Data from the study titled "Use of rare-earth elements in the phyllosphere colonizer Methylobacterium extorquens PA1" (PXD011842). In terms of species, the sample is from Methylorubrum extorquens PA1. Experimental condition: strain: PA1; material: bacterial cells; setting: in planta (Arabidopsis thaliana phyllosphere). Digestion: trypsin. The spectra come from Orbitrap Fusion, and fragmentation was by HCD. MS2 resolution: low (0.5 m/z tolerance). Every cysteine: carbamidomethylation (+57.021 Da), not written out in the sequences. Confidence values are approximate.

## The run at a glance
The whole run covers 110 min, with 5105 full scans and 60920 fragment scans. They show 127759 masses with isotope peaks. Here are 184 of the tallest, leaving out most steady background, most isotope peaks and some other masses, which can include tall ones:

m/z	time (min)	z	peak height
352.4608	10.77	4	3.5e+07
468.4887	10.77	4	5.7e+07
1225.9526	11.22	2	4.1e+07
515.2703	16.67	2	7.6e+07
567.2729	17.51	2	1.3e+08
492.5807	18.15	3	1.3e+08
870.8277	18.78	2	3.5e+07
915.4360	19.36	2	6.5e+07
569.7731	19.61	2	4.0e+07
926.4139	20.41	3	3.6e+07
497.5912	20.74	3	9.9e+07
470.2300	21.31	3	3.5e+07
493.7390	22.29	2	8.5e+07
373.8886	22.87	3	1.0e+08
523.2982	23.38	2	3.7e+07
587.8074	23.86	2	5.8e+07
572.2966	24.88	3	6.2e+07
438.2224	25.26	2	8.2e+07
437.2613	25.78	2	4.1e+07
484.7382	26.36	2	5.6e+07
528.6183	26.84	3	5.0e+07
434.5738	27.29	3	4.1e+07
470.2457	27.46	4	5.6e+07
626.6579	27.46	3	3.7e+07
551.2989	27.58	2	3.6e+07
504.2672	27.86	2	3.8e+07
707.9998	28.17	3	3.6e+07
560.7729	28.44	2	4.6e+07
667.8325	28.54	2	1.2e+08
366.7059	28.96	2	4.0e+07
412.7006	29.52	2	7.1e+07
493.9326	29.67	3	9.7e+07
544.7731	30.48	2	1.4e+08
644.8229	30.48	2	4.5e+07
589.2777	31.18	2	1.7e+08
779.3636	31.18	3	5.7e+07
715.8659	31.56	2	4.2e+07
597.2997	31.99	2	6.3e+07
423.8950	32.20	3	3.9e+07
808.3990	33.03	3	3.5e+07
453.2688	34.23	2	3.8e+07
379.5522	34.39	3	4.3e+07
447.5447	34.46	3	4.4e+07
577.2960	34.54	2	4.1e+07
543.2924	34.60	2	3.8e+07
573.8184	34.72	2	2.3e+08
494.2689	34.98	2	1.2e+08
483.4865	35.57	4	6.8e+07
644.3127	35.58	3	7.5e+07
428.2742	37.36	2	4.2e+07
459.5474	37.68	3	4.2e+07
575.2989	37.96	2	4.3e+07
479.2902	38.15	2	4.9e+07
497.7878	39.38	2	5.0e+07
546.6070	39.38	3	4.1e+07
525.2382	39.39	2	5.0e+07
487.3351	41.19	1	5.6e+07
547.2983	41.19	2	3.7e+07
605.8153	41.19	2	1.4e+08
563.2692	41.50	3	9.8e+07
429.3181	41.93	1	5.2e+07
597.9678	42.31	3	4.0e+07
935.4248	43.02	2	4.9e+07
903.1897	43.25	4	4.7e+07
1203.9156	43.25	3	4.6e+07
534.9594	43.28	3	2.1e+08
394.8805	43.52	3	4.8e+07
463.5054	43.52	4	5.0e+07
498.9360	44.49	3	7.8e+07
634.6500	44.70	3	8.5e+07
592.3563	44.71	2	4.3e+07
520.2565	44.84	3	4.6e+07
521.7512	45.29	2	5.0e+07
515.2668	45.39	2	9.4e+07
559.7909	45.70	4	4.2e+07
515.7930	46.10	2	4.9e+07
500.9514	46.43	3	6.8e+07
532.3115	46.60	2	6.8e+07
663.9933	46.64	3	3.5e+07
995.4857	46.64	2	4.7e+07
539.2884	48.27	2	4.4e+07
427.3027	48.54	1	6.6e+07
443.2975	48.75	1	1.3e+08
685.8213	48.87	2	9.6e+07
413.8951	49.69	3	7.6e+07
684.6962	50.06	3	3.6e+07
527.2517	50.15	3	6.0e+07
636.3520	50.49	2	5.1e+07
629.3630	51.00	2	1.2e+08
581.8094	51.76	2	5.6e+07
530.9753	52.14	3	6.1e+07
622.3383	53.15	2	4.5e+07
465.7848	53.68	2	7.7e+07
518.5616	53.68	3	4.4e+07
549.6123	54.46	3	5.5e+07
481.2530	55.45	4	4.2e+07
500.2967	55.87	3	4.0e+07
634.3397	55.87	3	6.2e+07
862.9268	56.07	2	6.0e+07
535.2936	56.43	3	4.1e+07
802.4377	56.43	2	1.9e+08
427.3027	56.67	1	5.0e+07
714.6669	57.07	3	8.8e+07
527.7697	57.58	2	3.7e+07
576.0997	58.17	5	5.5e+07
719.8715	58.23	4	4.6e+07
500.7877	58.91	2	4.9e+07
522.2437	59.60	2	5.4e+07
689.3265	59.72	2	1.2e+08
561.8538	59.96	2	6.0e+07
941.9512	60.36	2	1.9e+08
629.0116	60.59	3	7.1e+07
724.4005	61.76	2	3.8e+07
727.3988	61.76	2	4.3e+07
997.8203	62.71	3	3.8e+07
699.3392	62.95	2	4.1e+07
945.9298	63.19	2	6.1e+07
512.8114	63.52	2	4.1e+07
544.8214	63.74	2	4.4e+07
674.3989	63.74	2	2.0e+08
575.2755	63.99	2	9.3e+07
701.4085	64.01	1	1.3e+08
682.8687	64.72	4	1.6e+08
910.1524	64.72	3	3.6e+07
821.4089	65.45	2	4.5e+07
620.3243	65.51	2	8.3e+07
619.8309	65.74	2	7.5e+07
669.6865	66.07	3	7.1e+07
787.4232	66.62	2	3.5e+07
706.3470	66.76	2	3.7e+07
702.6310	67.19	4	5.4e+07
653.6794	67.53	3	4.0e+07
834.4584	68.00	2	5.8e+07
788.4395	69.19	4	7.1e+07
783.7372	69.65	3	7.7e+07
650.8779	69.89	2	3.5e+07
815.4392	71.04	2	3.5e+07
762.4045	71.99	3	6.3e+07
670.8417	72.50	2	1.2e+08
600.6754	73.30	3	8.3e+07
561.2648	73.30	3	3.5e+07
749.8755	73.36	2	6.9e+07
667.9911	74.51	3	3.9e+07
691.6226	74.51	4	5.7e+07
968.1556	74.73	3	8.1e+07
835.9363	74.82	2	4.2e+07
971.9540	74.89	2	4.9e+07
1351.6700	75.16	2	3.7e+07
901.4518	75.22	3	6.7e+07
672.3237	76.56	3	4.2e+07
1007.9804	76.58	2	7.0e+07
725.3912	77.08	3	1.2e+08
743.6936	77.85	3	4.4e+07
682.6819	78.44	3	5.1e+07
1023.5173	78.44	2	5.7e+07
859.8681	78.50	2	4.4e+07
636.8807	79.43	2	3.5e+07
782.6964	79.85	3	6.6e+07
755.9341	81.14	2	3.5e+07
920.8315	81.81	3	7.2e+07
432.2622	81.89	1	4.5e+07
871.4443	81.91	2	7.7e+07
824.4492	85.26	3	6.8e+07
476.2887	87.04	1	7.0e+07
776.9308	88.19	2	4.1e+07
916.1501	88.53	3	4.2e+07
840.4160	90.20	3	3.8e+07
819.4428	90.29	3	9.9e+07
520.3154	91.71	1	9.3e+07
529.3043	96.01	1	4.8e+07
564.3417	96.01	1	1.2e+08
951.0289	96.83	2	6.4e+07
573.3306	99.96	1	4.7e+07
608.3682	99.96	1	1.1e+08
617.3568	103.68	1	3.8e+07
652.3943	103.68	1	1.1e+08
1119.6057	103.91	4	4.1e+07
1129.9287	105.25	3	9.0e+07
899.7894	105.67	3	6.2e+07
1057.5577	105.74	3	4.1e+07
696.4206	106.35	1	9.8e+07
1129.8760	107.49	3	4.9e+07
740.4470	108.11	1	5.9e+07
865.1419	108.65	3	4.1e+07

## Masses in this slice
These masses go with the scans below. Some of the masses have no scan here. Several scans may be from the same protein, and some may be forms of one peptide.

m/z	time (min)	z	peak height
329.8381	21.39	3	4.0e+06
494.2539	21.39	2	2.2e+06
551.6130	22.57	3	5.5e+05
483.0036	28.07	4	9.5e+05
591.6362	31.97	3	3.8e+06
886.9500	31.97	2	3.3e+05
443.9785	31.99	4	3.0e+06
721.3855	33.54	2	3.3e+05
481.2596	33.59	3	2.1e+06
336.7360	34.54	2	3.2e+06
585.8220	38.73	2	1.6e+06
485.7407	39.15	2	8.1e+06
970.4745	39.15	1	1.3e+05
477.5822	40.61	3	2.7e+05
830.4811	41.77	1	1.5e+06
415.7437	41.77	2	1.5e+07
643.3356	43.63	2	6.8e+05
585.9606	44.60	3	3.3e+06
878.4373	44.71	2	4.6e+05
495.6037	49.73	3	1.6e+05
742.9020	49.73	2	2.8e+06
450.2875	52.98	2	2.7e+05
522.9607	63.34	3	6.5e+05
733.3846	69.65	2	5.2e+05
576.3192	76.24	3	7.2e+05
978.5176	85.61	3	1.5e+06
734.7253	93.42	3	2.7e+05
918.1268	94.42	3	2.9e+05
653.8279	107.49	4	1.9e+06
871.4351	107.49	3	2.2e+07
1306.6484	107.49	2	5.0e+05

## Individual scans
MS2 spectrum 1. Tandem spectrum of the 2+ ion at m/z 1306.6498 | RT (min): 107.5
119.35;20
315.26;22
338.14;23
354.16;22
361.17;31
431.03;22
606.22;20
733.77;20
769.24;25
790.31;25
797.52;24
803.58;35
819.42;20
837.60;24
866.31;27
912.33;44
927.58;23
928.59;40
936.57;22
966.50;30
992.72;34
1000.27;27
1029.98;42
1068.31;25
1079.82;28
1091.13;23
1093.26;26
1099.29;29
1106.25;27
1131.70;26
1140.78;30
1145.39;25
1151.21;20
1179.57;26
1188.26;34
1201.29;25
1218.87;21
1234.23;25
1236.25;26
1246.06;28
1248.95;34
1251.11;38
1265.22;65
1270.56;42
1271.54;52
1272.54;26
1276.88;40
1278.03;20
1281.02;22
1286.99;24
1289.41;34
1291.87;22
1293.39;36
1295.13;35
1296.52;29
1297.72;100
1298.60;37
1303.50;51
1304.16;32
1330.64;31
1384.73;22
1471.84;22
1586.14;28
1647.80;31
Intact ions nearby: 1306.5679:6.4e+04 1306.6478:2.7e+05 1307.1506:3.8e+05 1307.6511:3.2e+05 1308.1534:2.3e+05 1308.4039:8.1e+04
Candidate: SLDDLFVHTLQDVYYAENQITK (confidence 90%)
From: Ferritin-like domain-containing protein (BK022_08380, A0A1S1P6T4, Methylorubrum extorquens)
Matched peaks:
361.17 y3
431.03 b4
790.31 b7
803.58 y7
912.33 y15++
927.58 b8
966.50 y8
1297.72 precursor-H2O++
1384.73 b12
1471.84 y12

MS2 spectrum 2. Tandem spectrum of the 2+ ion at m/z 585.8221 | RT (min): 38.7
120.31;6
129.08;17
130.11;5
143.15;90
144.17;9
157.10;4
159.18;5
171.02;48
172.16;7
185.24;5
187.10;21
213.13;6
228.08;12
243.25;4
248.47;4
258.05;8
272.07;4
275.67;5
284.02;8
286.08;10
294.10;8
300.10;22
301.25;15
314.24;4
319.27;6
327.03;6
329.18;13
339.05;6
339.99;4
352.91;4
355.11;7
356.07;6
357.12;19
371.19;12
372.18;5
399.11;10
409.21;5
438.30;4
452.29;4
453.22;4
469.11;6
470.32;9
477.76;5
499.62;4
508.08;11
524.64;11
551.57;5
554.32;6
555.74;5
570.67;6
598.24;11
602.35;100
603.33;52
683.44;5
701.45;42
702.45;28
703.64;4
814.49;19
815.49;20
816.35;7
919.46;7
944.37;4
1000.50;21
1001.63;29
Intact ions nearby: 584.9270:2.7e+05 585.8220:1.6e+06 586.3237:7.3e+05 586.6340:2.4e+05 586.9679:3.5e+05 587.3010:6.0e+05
Candidate: AVGEIVPADATK (confidence 99%)
From: Trehalose 6-phosphate phosphatase (otsB, A0AAX3WDP8, Methylorubrum extorquens)
Matched peaks:
129.08 y1-H2O
143.15 a2
171.02 b2
228.08 b3
319.27 y3
329.18 a4
339.05 b4-H2O
357.12 b4
452.29 b5-H2O
470.32 b5
602.35 y6
603.33 y6 M+1
683.44 y7-H2O
701.45 y7
814.49 y8
1000.50 y10

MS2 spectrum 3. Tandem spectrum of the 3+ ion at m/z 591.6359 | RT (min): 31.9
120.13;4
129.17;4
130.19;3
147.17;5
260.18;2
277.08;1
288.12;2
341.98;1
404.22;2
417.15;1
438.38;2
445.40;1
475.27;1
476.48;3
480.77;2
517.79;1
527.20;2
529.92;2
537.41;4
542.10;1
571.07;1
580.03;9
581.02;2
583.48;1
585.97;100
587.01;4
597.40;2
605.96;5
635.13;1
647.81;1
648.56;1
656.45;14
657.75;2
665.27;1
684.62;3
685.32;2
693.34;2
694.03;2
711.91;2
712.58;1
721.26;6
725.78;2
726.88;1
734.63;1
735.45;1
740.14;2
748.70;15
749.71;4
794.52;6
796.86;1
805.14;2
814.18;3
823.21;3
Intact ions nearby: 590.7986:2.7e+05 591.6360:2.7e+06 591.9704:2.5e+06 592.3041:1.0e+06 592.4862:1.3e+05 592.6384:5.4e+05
Candidate: QGFETHLRETEGQIK (confidence 99%)
From: Ferritin-like domain-containing protein (BK022_08380, A0A1S1P6T4, Methylorubrum extorquens)
Matched peaks:
120.13 immonium F
129.17 y1-H2O
147.17 y1
476.48 b8-H2O++
537.41 y9++
585.97 precursor-H2O+++
605.96 y10++
693.34 b12++
748.70 b13-H2O++ or b13-NH3++
794.52 y13++
823.21 y14++

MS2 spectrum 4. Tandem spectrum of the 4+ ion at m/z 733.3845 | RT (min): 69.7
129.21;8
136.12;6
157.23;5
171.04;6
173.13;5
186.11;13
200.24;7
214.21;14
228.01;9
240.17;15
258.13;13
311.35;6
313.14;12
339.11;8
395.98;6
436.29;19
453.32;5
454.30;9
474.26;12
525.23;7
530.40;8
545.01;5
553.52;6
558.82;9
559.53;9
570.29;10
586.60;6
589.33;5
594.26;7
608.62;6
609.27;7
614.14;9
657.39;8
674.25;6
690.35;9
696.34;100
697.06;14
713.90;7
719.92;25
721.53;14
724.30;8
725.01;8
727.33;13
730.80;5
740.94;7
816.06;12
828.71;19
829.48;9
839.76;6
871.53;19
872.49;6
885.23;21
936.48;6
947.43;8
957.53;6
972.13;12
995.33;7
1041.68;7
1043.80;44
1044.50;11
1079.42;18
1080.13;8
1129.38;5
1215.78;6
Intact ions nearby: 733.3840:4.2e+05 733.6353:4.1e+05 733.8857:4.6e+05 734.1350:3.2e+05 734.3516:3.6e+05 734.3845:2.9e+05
Candidate: unidentified

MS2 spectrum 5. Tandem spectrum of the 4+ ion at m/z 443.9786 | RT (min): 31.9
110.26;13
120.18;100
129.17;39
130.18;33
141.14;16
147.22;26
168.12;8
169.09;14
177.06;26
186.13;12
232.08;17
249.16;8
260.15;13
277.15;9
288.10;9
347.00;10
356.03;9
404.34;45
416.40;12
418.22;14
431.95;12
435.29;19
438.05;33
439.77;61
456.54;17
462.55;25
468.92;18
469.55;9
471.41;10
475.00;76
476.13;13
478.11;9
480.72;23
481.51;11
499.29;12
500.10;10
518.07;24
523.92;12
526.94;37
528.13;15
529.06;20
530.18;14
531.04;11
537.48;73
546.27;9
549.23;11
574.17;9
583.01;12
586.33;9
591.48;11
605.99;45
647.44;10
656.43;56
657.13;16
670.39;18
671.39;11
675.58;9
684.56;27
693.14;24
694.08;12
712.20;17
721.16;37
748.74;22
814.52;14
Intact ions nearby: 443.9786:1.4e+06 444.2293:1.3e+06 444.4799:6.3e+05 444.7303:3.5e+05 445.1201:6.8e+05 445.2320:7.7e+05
The same neutral mass as scan 3, in a different charge state and at about the same time. Recurring here: scan 3's y1, y9++ and y10++.
Candidate: QGFETHLRETEGQIK (confidence 99%)
From: Ferritin-like domain-containing protein (BK022_08380, A0A1S1P6T4, Methylorubrum extorquens)
Matched peaks:
110.26 immonium H
120.18 immonium F
129.17 y1-H2O
147.22 y1
168.12 b2-H2O
169.09 b2-NH3
186.13 b2
260.15 y2
404.34 y10+++
438.05 y11+++
439.77 precursor-H2O++++
480.72 y8++
537.48 y9++
574.17 y5
605.99 y10++
656.43 y11++
721.16 y12++

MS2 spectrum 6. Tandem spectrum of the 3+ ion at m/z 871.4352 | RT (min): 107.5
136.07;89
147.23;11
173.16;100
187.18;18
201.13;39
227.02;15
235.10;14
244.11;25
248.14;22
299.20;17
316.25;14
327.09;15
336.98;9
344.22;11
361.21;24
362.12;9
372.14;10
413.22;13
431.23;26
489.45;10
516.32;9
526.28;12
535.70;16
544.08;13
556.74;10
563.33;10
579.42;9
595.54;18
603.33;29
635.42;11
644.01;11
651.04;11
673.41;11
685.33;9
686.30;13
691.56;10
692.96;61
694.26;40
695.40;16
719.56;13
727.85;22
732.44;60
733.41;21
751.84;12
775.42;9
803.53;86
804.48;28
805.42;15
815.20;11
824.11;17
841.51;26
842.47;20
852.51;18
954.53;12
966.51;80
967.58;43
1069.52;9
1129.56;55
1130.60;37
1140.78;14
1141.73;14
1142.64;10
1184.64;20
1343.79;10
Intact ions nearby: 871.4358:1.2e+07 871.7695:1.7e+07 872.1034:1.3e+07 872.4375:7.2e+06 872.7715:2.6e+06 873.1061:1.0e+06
The same neutral mass as scan 1, at another charge and at about the same time. Shared peaks include that scan's b4, y3, y7 and y8.
Candidate: SLDDLFVHTLQDVYYAENQITK (confidence 99%)
From: Ferritin-like domain-containing protein (BK022_08380, A0A1S1P6T4, Methylorubrum extorquens)
Matched peaks:
136.07 immonium Y
147.23 y1
173.16 a2
201.13 b2
248.14 y2
316.25 b3
344.22 y3-NH3
361.21 y3
413.22 b4-H2O
431.23 b4
489.45 y4
516.32 a5
526.28 b5-H2O
603.33 y5
635.42 b11++
673.41 b6-H2O
692.96 b12++
732.44 y6
733.41 y6 M+1
803.53 y7
804.48 y7 M+1
824.11 b14++
966.51 y8
967.58 y8 M+1
1129.56 y9
1130.60 y9 M+1
1343.79 y11

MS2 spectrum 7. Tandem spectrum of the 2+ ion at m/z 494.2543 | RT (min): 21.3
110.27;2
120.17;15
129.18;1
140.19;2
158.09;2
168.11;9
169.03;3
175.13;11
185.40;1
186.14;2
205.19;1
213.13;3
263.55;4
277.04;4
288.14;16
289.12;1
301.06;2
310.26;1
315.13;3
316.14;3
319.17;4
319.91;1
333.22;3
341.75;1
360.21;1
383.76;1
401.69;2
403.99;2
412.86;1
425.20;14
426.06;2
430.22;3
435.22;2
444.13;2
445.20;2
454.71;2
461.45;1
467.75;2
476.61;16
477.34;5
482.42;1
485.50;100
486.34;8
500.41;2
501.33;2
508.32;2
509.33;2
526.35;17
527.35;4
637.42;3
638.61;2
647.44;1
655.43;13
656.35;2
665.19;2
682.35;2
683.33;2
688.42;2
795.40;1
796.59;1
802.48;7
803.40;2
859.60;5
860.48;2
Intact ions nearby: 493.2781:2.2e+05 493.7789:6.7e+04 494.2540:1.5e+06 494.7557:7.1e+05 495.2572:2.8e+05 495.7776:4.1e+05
Candidate: QGFETHLR (confidence 99%)
From: Ferritin-like domain-containing protein (BK022_08380, A0A1S1P6T4, Methylorubrum extorquens)
Matched peaks:
120.17 immonium F
168.11 b2-H2O
175.13 y1
186.14 b2
288.14 y2
315.13 b3-H2O
333.22 b3
425.20 y3
426.06 y3 M+1
430.22 y7++
444.13 b4-H2O
445.20 b4-NH3
485.50 precursor-H2O++
526.35 y4
527.35 y4 M+1
637.42 y5-H2O
655.43 y5
656.35 y5 M+1
683.33 b6-NH3
802.48 y6
803.40 y6 M+1
859.60 y7
860.48 y7 M+1

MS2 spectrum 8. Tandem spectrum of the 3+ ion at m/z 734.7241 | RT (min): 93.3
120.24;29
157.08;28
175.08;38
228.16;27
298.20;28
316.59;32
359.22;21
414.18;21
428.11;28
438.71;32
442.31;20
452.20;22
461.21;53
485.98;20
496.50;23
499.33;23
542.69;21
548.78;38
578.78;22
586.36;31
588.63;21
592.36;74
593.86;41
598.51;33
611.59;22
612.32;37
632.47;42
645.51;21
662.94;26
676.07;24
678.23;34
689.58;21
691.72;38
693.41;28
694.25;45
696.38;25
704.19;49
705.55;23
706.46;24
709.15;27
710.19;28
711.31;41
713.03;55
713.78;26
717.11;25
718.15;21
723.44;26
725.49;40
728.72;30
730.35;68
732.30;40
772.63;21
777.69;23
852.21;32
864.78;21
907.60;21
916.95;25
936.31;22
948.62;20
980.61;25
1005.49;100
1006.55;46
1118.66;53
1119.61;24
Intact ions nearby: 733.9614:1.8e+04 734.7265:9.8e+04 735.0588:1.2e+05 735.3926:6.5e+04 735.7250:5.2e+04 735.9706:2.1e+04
Candidate: TTIATAAVQNLLGGDALMQASR (confidence 90%)
From: Short-chain dehydrogenase/reductase SDR (TK0001_1938, A0A2N9AN17, Methylorubrum extorquens)
Matched peaks:
157.08 y1-H2O
175.08 y1
298.20 b3-H2O
359.22 a4
461.21 y4
542.69 b11++
592.36 y5
705.55 y6
713.78 b15++
948.62 y9
1005.49 y10
1006.55 y10 M+1
1118.66 y11
1119.61 y11 M+1

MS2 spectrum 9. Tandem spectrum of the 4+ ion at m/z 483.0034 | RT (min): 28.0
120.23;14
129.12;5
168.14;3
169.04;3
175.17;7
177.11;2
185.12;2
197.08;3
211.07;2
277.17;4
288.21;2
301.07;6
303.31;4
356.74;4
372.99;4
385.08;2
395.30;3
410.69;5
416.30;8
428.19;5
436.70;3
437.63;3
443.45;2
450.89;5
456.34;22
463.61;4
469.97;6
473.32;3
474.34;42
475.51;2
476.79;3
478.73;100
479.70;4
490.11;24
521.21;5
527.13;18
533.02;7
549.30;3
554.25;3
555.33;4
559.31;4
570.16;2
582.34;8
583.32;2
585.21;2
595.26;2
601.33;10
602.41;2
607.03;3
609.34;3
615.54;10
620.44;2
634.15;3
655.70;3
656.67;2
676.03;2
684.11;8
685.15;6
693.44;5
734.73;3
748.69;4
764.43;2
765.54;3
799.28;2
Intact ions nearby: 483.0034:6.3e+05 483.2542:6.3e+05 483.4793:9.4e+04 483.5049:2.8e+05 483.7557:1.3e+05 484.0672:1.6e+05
Relative to scan 5, the neutral mass is about 156.10 Da heavier. Moved by the same mass, divided by the ion's charge: that scan's y1 to 303.31 (y2 here), y9++ to 615.54 (y10++ here), y10+++ to 456.34 (y11+++ here), y11+++ to 490.11 (y12+++ here).
Candidate: QGFETHLRETEGQIKR (confidence 99%)
From: Ferritin-like domain-containing protein (BK022_08380, A0A1S1P6T4, Methylorubrum extorquens)
Matched peaks:
120.23 immonium F
175.17 y1
303.31 y2
456.34 y11+++
478.73 precursor-H2O++++
490.11 y12+++
527.13 y13-H2O+++ or y4-NH3
601.33 y5
602.41 y5 M+1
615.54 y10++

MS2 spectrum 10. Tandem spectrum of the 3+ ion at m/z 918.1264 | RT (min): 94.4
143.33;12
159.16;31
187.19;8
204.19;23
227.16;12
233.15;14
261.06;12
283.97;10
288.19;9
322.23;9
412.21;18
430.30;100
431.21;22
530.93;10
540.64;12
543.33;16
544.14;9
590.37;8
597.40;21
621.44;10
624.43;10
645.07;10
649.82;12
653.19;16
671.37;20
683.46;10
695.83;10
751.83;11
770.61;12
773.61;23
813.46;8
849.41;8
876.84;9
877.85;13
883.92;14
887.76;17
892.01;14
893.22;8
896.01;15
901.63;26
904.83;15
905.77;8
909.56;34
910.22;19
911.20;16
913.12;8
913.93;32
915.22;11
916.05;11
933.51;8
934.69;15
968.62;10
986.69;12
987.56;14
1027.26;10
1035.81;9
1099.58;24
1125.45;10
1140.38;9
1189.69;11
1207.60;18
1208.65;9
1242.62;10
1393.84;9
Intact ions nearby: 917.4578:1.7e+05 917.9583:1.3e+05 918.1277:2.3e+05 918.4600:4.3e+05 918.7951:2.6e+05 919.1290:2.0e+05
Candidate: LLHQLDDGWEPYWLDTVQIPEGK (confidence 99%)
From: Multicopper oxidase (TK0001_3447, A0A2N9ARV6, Methylorubrum extorquens)
Matched peaks:
159.16 immonium W
187.19 y2-NH3
204.19 y2
227.16 b2
412.21 y4-H2O
430.30 y4
431.21 y4 M+1
543.33 y5
671.37 y6
773.61 y13++
883.92 b14++
1099.58 y10
1207.60 b10
1208.65 b10 M+1

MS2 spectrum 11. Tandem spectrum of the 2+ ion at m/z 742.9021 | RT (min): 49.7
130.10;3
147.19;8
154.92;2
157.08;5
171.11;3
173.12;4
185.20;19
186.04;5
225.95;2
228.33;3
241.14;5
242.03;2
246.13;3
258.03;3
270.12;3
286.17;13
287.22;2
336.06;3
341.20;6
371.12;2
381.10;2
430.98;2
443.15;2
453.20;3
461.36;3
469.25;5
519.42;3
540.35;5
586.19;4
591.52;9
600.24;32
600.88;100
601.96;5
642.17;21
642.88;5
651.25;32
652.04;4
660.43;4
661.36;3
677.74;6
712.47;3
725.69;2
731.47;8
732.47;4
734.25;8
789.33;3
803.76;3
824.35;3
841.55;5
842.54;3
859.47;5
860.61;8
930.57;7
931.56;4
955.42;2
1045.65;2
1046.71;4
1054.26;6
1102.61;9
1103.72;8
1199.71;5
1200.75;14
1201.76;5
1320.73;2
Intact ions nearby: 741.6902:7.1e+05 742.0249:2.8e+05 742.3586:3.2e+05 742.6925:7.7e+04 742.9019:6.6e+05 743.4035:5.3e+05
Candidate: LATPGDAQAAETIVK (confidence 99%)
From: Trehalose 6-phosphate phosphatase (otsB, A0AAX3WDP8, Methylorubrum extorquens)
Matched peaks:
130.10 y1-NH3
147.19 y1
157.08 a2
185.20 b2
246.13 y2
286.17 b3
341.20 y3-H2O
591.52 y12-H2O++
600.24 y12++
642.17 y13-H2O++
651.25 y13++
660.43 y6
731.47 y7
732.47 y7 M+1
841.55 y8-H2O
859.47 y8
930.57 y9
931.56 y9 M+1
1045.65 y10
1102.61 y11
1103.72 y11 M+1
1199.71 y12
1320.73 b14-H2O

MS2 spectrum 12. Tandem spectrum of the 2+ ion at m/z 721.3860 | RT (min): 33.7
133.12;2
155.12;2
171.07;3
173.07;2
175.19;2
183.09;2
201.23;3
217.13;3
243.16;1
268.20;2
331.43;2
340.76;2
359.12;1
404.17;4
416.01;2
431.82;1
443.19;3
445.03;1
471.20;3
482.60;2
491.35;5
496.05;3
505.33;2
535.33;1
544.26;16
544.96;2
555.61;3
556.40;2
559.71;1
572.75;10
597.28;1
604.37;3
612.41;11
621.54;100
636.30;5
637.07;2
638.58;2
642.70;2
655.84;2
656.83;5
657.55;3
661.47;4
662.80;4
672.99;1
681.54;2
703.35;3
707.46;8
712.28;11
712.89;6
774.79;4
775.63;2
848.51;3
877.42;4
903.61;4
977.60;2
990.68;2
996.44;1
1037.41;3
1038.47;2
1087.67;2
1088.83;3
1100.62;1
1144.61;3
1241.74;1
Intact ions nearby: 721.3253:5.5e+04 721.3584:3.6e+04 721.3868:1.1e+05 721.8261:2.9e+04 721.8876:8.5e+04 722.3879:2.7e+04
Candidate: EAPGPSEIGLSTKR (confidence 99%)
From: Uncharacterized protein (Mchl_3123, B7KS76, Methylorubrum extorquens)
Matched peaks:
173.07 a2
175.19 y1
183.09 b2-H2O
201.23 b2
404.17 y3
491.35 y4
496.05 y9++
544.26 y10++
572.75 y11++
604.37 y5
612.41 y12-H2O++
621.54 y12++
656.83 y13++
661.47 y6
712.28 precursor-H2O++
903.61 y8
1144.61 y11

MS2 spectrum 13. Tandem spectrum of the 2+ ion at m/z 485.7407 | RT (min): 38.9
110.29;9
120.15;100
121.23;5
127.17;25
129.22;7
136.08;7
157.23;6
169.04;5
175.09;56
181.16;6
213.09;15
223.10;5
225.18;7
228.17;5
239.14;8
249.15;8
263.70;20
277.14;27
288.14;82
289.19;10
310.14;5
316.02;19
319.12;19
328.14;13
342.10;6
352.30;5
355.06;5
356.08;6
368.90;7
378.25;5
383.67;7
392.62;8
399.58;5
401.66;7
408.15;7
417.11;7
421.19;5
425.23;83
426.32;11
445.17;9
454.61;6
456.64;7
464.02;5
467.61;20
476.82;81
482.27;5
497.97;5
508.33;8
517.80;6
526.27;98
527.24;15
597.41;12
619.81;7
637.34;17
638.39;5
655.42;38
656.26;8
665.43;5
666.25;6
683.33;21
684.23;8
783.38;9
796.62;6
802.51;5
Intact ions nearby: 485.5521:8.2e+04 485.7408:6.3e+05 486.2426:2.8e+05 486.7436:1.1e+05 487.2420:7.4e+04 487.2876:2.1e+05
Compared with scan 7, the neutral mass is about 17.03 Da lighter. The peaks in common include that scan's y1, y3, y4 and y5. Moved by the same mass: that scan's b2 to 169.04, b3 to 316.02.
Candidate: (pyro)-QGFETHLR (confidence 99%)
From: Ferritin-like domain-containing protein (BK022_08380, A0A1S1P6T4, Methylorubrum extorquens)
Matched peaks:
120.15 immonium F
169.04 b2
175.09 y1
263.70 y4++
288.14 y2 or a3
316.02 b3
319.12 y5-H2O++
328.14 y5++
401.66 y6++
417.11 a4
425.23 y3
426.32 y3 M+1
445.17 b4
476.82 precursor-H2O++
508.33 y4-H2O
526.27 y4
527.24 y4 M+1
637.34 y5-H2O
655.42 y5
656.26 y5 M+1
666.25 b6-NH3
683.33 b6
684.23 b6 M+1

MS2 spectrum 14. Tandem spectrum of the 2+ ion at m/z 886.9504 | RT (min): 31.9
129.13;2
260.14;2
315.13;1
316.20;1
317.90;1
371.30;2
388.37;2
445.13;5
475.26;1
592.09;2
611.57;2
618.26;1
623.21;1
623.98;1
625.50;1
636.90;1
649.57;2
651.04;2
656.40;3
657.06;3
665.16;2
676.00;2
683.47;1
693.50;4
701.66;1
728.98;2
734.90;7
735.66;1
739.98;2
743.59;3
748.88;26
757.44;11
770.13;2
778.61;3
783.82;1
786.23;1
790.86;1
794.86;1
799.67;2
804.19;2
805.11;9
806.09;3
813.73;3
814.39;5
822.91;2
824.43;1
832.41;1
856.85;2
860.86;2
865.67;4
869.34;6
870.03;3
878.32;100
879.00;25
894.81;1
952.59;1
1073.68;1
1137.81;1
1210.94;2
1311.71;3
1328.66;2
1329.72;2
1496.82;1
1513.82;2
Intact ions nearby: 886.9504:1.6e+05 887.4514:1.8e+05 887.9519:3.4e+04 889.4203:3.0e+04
Candidate: QGFETHLRETEGQIK (confidence 99%)
From: Ferritin-like domain-containing protein (BK022_08380, A0A1S1P6T4, Methylorubrum extorquens)
Matched peaks:
693.50 b12++
757.44 b13++
804.19 y7
805.11 b14-H2O++
878.32 precursor-H2O++

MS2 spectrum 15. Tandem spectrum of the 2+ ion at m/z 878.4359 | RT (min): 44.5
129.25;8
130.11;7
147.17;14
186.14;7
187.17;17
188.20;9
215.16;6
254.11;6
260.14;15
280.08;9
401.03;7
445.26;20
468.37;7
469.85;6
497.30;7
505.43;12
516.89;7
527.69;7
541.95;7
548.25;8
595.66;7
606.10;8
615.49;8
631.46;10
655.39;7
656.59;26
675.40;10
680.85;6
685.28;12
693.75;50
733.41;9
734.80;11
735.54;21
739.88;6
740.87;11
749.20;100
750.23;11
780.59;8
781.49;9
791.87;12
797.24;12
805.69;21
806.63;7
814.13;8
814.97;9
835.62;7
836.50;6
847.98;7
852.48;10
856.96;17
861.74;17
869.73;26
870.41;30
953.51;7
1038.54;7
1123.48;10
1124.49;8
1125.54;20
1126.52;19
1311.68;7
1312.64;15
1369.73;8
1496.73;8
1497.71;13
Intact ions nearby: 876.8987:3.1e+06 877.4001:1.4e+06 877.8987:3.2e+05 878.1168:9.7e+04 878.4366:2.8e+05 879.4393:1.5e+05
Compared with scan 5, this peptide measures about 17.03 Da lighter. The peaks in common include that scan's y1, y2 and y10++.
Candidate: (pyro)-QGFETHLRETEGQIK (confidence 95%)
From: Ferritin-like domain-containing protein (BK022_08380, A0A1S1P6T4, Methylorubrum extorquens)
Matched peaks:
129.25 y1-H2O
147.17 y1
260.14 y2
445.26 y4 or b4
606.10 y10++
655.39 a6
656.59 y11++ or b11++
675.40 y6
749.20 b13++
805.69 b14++
814.13 y14-H2O++
869.73 precursor-H2O++
870.41 precursor-NH3++
1496.73 b13

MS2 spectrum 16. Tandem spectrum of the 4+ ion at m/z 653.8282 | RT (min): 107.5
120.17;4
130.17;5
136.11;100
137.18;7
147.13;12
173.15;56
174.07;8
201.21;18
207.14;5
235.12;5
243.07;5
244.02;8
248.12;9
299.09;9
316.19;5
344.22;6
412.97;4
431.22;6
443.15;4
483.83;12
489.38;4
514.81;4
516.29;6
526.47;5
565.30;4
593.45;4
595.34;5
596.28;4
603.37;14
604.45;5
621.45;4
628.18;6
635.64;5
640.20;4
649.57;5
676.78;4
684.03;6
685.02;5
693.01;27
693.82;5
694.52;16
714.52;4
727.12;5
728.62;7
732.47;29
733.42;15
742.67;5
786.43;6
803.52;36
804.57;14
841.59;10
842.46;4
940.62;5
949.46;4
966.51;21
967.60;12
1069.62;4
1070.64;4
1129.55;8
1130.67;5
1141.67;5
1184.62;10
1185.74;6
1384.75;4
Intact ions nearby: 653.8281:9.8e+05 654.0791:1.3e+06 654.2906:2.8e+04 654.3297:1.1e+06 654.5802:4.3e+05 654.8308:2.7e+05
Same neutral mass as scan 6, at another charge and at about the same time. Recurring here: scan 6's y1, y2, y4, y5, y6, y7, y8 and y9.
Candidate: SLDDLFVHTLQDVYYAENQITK (confidence 99%)
From: Ferritin-like domain-containing protein (BK022_08380, A0A1S1P6T4, Methylorubrum extorquens)
Matched peaks:
120.17 immonium F
130.17 y1-NH3
136.11 immonium Y
147.13 y1
173.15 a2
201.21 b2
248.12 y2
316.19 b3
344.22 y3-NH3
431.22 b4
483.83 y8++
489.38 y4
514.81 b9++
516.29 a5
565.30 y9++
603.37 y5
604.45 y5 M+1
693.01 b12++
732.47 y6
733.42 y6 M+1
786.43 y7-NH3
803.52 y7
804.57 y7 M+1
949.46 y8-NH3
966.51 y8
967.60 y8 M+1
1129.55 y9
1130.67 y9 M+1
1141.67 b10
1384.75 b12

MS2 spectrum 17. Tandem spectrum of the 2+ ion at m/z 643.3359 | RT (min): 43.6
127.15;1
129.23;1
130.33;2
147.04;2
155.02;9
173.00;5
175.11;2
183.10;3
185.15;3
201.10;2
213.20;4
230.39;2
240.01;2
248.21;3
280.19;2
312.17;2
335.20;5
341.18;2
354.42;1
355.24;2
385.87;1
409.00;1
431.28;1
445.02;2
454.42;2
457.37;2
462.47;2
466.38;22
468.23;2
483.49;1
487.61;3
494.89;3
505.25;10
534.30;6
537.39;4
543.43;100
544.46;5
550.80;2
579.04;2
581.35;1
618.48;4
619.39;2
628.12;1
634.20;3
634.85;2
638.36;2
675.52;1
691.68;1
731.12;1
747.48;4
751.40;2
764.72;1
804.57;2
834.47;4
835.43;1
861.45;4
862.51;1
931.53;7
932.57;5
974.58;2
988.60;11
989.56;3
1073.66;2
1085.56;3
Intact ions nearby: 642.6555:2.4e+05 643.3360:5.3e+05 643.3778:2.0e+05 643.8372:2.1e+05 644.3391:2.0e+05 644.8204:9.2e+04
Compared with scan 12, the neutral mass is about 156.10 Da lighter. Shifted by that mass, divided by the ion's charge: that scan's y3 to 248.21 (y2 here), y4 to 335.20 (y3 here), y6 to 505.25 (y5 here), y8 to 747.48 (y7 here), y10++ to 466.38 (y9++ here).
Candidate: EAPGPSEIGLSTK (confidence 99%)
From: Uncharacterized protein (Mchl_3123, B7KS76, Methylorubrum extorquens)
Matched peaks:
173.00 a2
183.10 b2-H2O
248.21 y2
335.20 y3
466.38 y9++
494.89 y10++
505.25 y5
534.30 y11-H2O++
543.43 y11++
618.48 y6
619.39 y6 M+1
747.48 y7
834.47 y8
835.43 y8 M+1
931.53 y9
932.57 y9 M+1
988.60 y10
989.56 y10 M+1
1085.56 y11

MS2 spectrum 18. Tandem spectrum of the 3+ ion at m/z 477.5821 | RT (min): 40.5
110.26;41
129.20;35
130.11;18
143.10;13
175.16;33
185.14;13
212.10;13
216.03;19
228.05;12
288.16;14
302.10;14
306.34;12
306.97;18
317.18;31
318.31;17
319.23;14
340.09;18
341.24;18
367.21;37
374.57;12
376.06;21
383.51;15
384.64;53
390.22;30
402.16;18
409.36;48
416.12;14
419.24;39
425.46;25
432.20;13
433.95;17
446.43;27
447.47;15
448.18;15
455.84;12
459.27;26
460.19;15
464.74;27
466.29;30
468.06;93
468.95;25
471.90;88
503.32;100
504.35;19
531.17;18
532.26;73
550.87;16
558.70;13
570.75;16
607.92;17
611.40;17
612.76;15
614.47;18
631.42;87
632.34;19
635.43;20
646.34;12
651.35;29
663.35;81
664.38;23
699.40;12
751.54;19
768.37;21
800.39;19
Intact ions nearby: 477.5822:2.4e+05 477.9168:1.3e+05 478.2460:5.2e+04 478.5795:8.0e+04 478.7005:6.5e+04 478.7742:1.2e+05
Candidate: RFDLMHQINTR (confidence 99%)
From: Short-chain dehydrogenase/reductase SDR (TK0001_1938, A0A2N9AN17, Methylorubrum extorquens)
Matched peaks:
110.26 immonium H
129.20 a1
175.16 y1
384.64 y6++
390.22 y3
402.16 b3-NH3
419.24 b3
455.84 b7-H2O++
464.74 b7++
471.90 precursor-H2O+++
503.32 y4
504.35 y4 M+1
532.26 b4
631.42 y5
632.34 y5 M+1
663.35 b5
664.38 b5 M+1
768.37 y6
800.39 b6

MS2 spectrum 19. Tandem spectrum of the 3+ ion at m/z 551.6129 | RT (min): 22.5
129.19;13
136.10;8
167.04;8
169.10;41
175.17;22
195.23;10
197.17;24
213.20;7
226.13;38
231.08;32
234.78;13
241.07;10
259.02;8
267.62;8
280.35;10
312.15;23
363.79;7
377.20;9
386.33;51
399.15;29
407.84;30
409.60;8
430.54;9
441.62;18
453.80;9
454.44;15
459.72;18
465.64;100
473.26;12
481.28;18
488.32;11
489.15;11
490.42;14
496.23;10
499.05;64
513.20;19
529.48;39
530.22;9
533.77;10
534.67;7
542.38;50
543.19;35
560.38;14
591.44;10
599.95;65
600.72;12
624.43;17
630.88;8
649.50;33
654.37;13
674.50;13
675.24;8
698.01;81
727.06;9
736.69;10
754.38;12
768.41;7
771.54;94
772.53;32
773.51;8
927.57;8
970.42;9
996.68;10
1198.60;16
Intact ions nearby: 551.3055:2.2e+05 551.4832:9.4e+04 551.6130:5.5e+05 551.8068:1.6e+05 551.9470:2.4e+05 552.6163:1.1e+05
Candidate: EEPVDSPQPNASVKR (confidence 99%)
From: Uncharacterized protein (Mchl_3123, B7KS76, Methylorubrum extorquens)
Matched peaks:
175.17 y1
231.08 a2
241.07 b2-H2O
259.02 b2
386.33 y7++
465.64 y13+++
481.28 b9-H2O++
489.15 y4
499.05 y9++
542.38 y10++
560.38 y5
599.95 y11++
649.50 y12++
674.50 y6
698.01 y13++
754.38 b7
771.54 y7
772.53 y7 M+1
996.68 y9
1198.60 y11

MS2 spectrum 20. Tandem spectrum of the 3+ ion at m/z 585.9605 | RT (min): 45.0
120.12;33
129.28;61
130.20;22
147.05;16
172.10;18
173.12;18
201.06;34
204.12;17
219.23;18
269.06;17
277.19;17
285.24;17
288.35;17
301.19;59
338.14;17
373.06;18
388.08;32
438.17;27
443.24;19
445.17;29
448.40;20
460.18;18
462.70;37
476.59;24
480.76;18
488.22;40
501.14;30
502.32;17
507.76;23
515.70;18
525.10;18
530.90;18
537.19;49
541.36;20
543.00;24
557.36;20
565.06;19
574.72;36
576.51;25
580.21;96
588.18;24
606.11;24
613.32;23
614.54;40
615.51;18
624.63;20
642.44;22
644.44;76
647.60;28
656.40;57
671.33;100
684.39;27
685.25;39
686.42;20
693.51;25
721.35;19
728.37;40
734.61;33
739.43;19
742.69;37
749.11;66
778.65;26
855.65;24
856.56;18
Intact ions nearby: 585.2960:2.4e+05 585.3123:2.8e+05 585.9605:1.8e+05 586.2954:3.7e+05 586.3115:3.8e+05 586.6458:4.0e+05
The same neutral mass as scan 15, in a different charge state and at about the same time. Recurring here: scan 15's b13++, y1 and y10++.
Candidate: (pyro)-QGFETHLRETEGQIK (confidence 99%)
From: Ferritin-like domain-containing protein (BK022_08380, A0A1S1P6T4, Methylorubrum extorquens)
Matched peaks:
120.12 immonium F
147.05 y1
388.08 y3
438.17 y11+++ or b11+++
445.17 y4 or b4
476.59 b8++
480.76 y8++
537.19 y9++
541.36 b9++
580.21 precursor-H2O+++
606.11 y10++
656.40 y11++ or b11++
685.25 b12++
749.11 b13++

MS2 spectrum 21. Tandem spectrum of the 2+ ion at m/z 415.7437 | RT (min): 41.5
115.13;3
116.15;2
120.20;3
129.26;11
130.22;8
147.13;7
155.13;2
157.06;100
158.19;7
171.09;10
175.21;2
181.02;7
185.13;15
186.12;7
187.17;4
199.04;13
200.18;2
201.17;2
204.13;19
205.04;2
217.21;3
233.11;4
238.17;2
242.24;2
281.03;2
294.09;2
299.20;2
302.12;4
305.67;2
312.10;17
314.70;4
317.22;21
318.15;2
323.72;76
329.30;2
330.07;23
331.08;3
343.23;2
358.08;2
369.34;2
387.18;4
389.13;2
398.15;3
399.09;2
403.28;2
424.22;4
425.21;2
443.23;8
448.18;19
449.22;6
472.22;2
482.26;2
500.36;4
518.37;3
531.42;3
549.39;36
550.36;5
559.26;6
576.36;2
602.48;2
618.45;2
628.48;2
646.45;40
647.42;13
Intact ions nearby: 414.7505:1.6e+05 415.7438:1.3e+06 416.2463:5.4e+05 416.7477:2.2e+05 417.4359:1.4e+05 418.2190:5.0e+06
Candidate: ALPTMIGK (confidence 98%)
From: Ferritin-like domain-containing protein (BK022_08380, A0A1S1P6T4, Methylorubrum extorquens)
Matched peaks:
147.13 y1
157.06 a2
185.13 b2
204.13 y2
317.22 y3
323.72 y6++
448.18 y4
449.22 y4 M+1
549.39 y5
550.36 y5 M+1
646.45 y6
647.42 y6 M+1

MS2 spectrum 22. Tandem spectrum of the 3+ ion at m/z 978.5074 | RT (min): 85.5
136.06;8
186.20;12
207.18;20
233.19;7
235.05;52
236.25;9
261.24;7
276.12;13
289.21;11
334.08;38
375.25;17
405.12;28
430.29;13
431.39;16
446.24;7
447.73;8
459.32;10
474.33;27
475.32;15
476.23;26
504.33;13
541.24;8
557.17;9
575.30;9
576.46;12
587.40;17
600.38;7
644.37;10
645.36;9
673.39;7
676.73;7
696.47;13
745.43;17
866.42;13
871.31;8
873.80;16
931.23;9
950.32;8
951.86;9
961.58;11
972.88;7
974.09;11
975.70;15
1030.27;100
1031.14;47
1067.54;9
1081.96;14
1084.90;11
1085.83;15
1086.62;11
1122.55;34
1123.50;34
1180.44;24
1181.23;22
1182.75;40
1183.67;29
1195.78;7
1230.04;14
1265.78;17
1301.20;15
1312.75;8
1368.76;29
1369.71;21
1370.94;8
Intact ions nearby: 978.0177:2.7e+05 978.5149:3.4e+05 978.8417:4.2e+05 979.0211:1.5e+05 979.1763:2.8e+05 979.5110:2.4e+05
Candidate: AYVAAVDGQPTDTFEPLKATLPFAPGTR (confidence 99%)
From: Multicopper oxidase (TK0001_3447, A0A2N9ARV6, Methylorubrum extorquens)
Matched peaks:
136.06 immonium Y
235.05 b2
276.12 y2
334.08 b3
405.12 b4
430.29 y4
476.23 b5
557.17 b6-H2O
575.30 b6
745.43 y7
873.80 y16++
931.23 y17++
1030.27 y19++
1122.55 y21++
1180.44 y22++
1230.04 y23++
1368.76 y13
1369.71 y13 M+1

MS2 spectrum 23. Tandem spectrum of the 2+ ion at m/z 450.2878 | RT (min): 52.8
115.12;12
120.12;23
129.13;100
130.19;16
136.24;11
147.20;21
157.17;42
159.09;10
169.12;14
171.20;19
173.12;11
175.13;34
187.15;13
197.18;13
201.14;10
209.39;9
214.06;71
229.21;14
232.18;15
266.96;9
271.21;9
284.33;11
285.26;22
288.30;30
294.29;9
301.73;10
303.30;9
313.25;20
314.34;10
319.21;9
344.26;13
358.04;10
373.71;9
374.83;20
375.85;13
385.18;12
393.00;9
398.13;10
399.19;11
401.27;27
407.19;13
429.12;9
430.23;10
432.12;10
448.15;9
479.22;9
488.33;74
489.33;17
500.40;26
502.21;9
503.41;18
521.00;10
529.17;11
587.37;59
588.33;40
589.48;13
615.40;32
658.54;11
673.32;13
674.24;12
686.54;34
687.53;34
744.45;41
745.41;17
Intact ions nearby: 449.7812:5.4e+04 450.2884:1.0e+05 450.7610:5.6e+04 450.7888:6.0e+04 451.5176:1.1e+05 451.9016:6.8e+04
Candidate: GGVVVLSIR (confidence 99%)
From: Multicopper oxidase (TK0001_3447, A0A2N9ARV6, Methylorubrum extorquens)
Matched peaks:
115.12 b2
157.17 y1-H2O
175.13 y1
214.06 b3
271.21 y2-NH3
288.30 y2
313.25 b4
488.33 y4
489.33 y4 M+1
587.37 y5
686.54 y6

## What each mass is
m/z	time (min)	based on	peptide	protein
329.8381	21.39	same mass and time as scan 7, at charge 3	QGFETHLR	Ferritin-like domain-containing protein (A0A1S1P6T4)
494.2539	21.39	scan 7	QGFETHLR	Ferritin-like domain-containing protein (A0A1S1P6T4)
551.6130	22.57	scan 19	EEPVDSPQPNASVKR	Uncharacterized protein (B7KS76)
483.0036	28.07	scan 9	QGFETHLRETEGQIKR	Ferritin-like domain-containing protein (A0A1S1P6T4)
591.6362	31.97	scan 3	QGFETHLRETEGQIK	Ferritin-like domain-containing protein (A0A1S1P6T4)
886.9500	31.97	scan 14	QGFETHLRETEGQIK	Ferritin-like domain-containing protein (A0A1S1P6T4)
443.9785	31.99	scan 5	QGFETHLRETEGQIK	Ferritin-like domain-containing protein (A0A1S1P6T4)
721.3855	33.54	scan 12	EAPGPSEIGLSTKR	Uncharacterized protein (B7KS76)
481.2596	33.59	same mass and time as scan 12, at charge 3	EAPGPSEIGLSTKR	Uncharacterized protein (B7KS76)
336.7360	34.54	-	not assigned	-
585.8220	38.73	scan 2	AVGEIVPADATK	otsB
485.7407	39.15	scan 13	(pyro)-QGFETHLR	Ferritin-like domain-containing protein (A0A1S1P6T4)
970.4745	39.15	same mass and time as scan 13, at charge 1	(pyro)-QGFETHLR	Ferritin-like domain-containing protein (A0A1S1P6T4)
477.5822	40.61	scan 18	RFDLMHQINTR	Short-chain dehydrogenase/reductase SDR (A0A2N9AN17)
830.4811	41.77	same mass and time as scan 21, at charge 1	ALPTMIGK	Ferritin-like domain-containing protein (A0A1S1P6T4)
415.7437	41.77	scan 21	ALPTMIGK	Ferritin-like domain-containing protein (A0A1S1P6T4)
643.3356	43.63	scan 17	EAPGPSEIGLSTK	Uncharacterized protein (B7KS76)
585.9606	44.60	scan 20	(pyro)-QGFETHLRETEGQIK	Ferritin-like domain-containing protein (A0A1S1P6T4)
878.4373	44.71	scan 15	(pyro)-QGFETHLRETEGQIK	Ferritin-like domain-containing protein (A0A1S1P6T4)
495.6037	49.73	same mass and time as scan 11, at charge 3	LATPGDAQAAETIVK	otsB
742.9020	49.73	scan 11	LATPGDAQAAETIVK	otsB
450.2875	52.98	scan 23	GGVVVLSIR	Multicopper oxidase (A0A2N9ARV6)
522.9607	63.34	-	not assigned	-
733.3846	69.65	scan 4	not assigned	-
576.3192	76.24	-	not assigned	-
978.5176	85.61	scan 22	AYVAAVDGQPTDTFEPLKATLPFAPGTR	Multicopper oxidase (A0A2N9ARV6)
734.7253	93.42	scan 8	TTIATAAVQNLLGGDALMQASR	Short-chain dehydrogenase/reductase SDR (A0A2N9AN17)
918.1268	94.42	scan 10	LLHQLDDGWEPYWLDTVQIPEGK	Multicopper oxidase (A0A2N9ARV6)
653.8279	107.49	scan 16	SLDDLFVHTLQDVYYAENQITK	Ferritin-like domain-containing protein (A0A1S1P6T4)
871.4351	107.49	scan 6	SLDDLFVHTLQDVYYAENQITK	Ferritin-like domain-containing protein (A0A1S1P6T4)
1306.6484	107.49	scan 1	SLDDLFVHTLQDVYYAENQITK	Ferritin-like domain-containing protein (A0A1S1P6T4)

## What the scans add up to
- Scans 1, 3, 5, 6, 7, 9, 13, 14, 15, 16, 20 and 21: 5 peptides of Ferritin-like domain-containing protein (BK022_08380, A0A1S1P6T4, Methylorubrum extorquens). These scans cover residues 10-39 and 47-62 of its 167 residues.
- Scans 2 and 11: 2 peptides of Trehalose 6-phosphate phosphatase (otsB, A0AAX3WDP8, Methylorubrum extorquens). These scans cover residues 127-141 and 158-169 of its 251 residues.
- Scans 8 and 18: 2 peptides of Short-chain dehydrogenase/reductase SDR (TK0001_1938, A0A2N9AN17, Methylorubrum extorquens). These scans cover residues 112-122 and 195-216 of its 284 residues.
- Scans 10, 22 and 23: 3 peptides of Multicopper oxidase (TK0001_3447, A0A2N9ARV6, Methylorubrum extorquens). These scans cover residues 254-281, 396-404 and 422-444 of its 479 residues.
- Scans 12, 17 and 19: 3 peptides of Uncharacterized protein (Mchl_3123, B7KS76, Methylorubrum extorquens). These scans cover residues 48-76 of its 76 residues.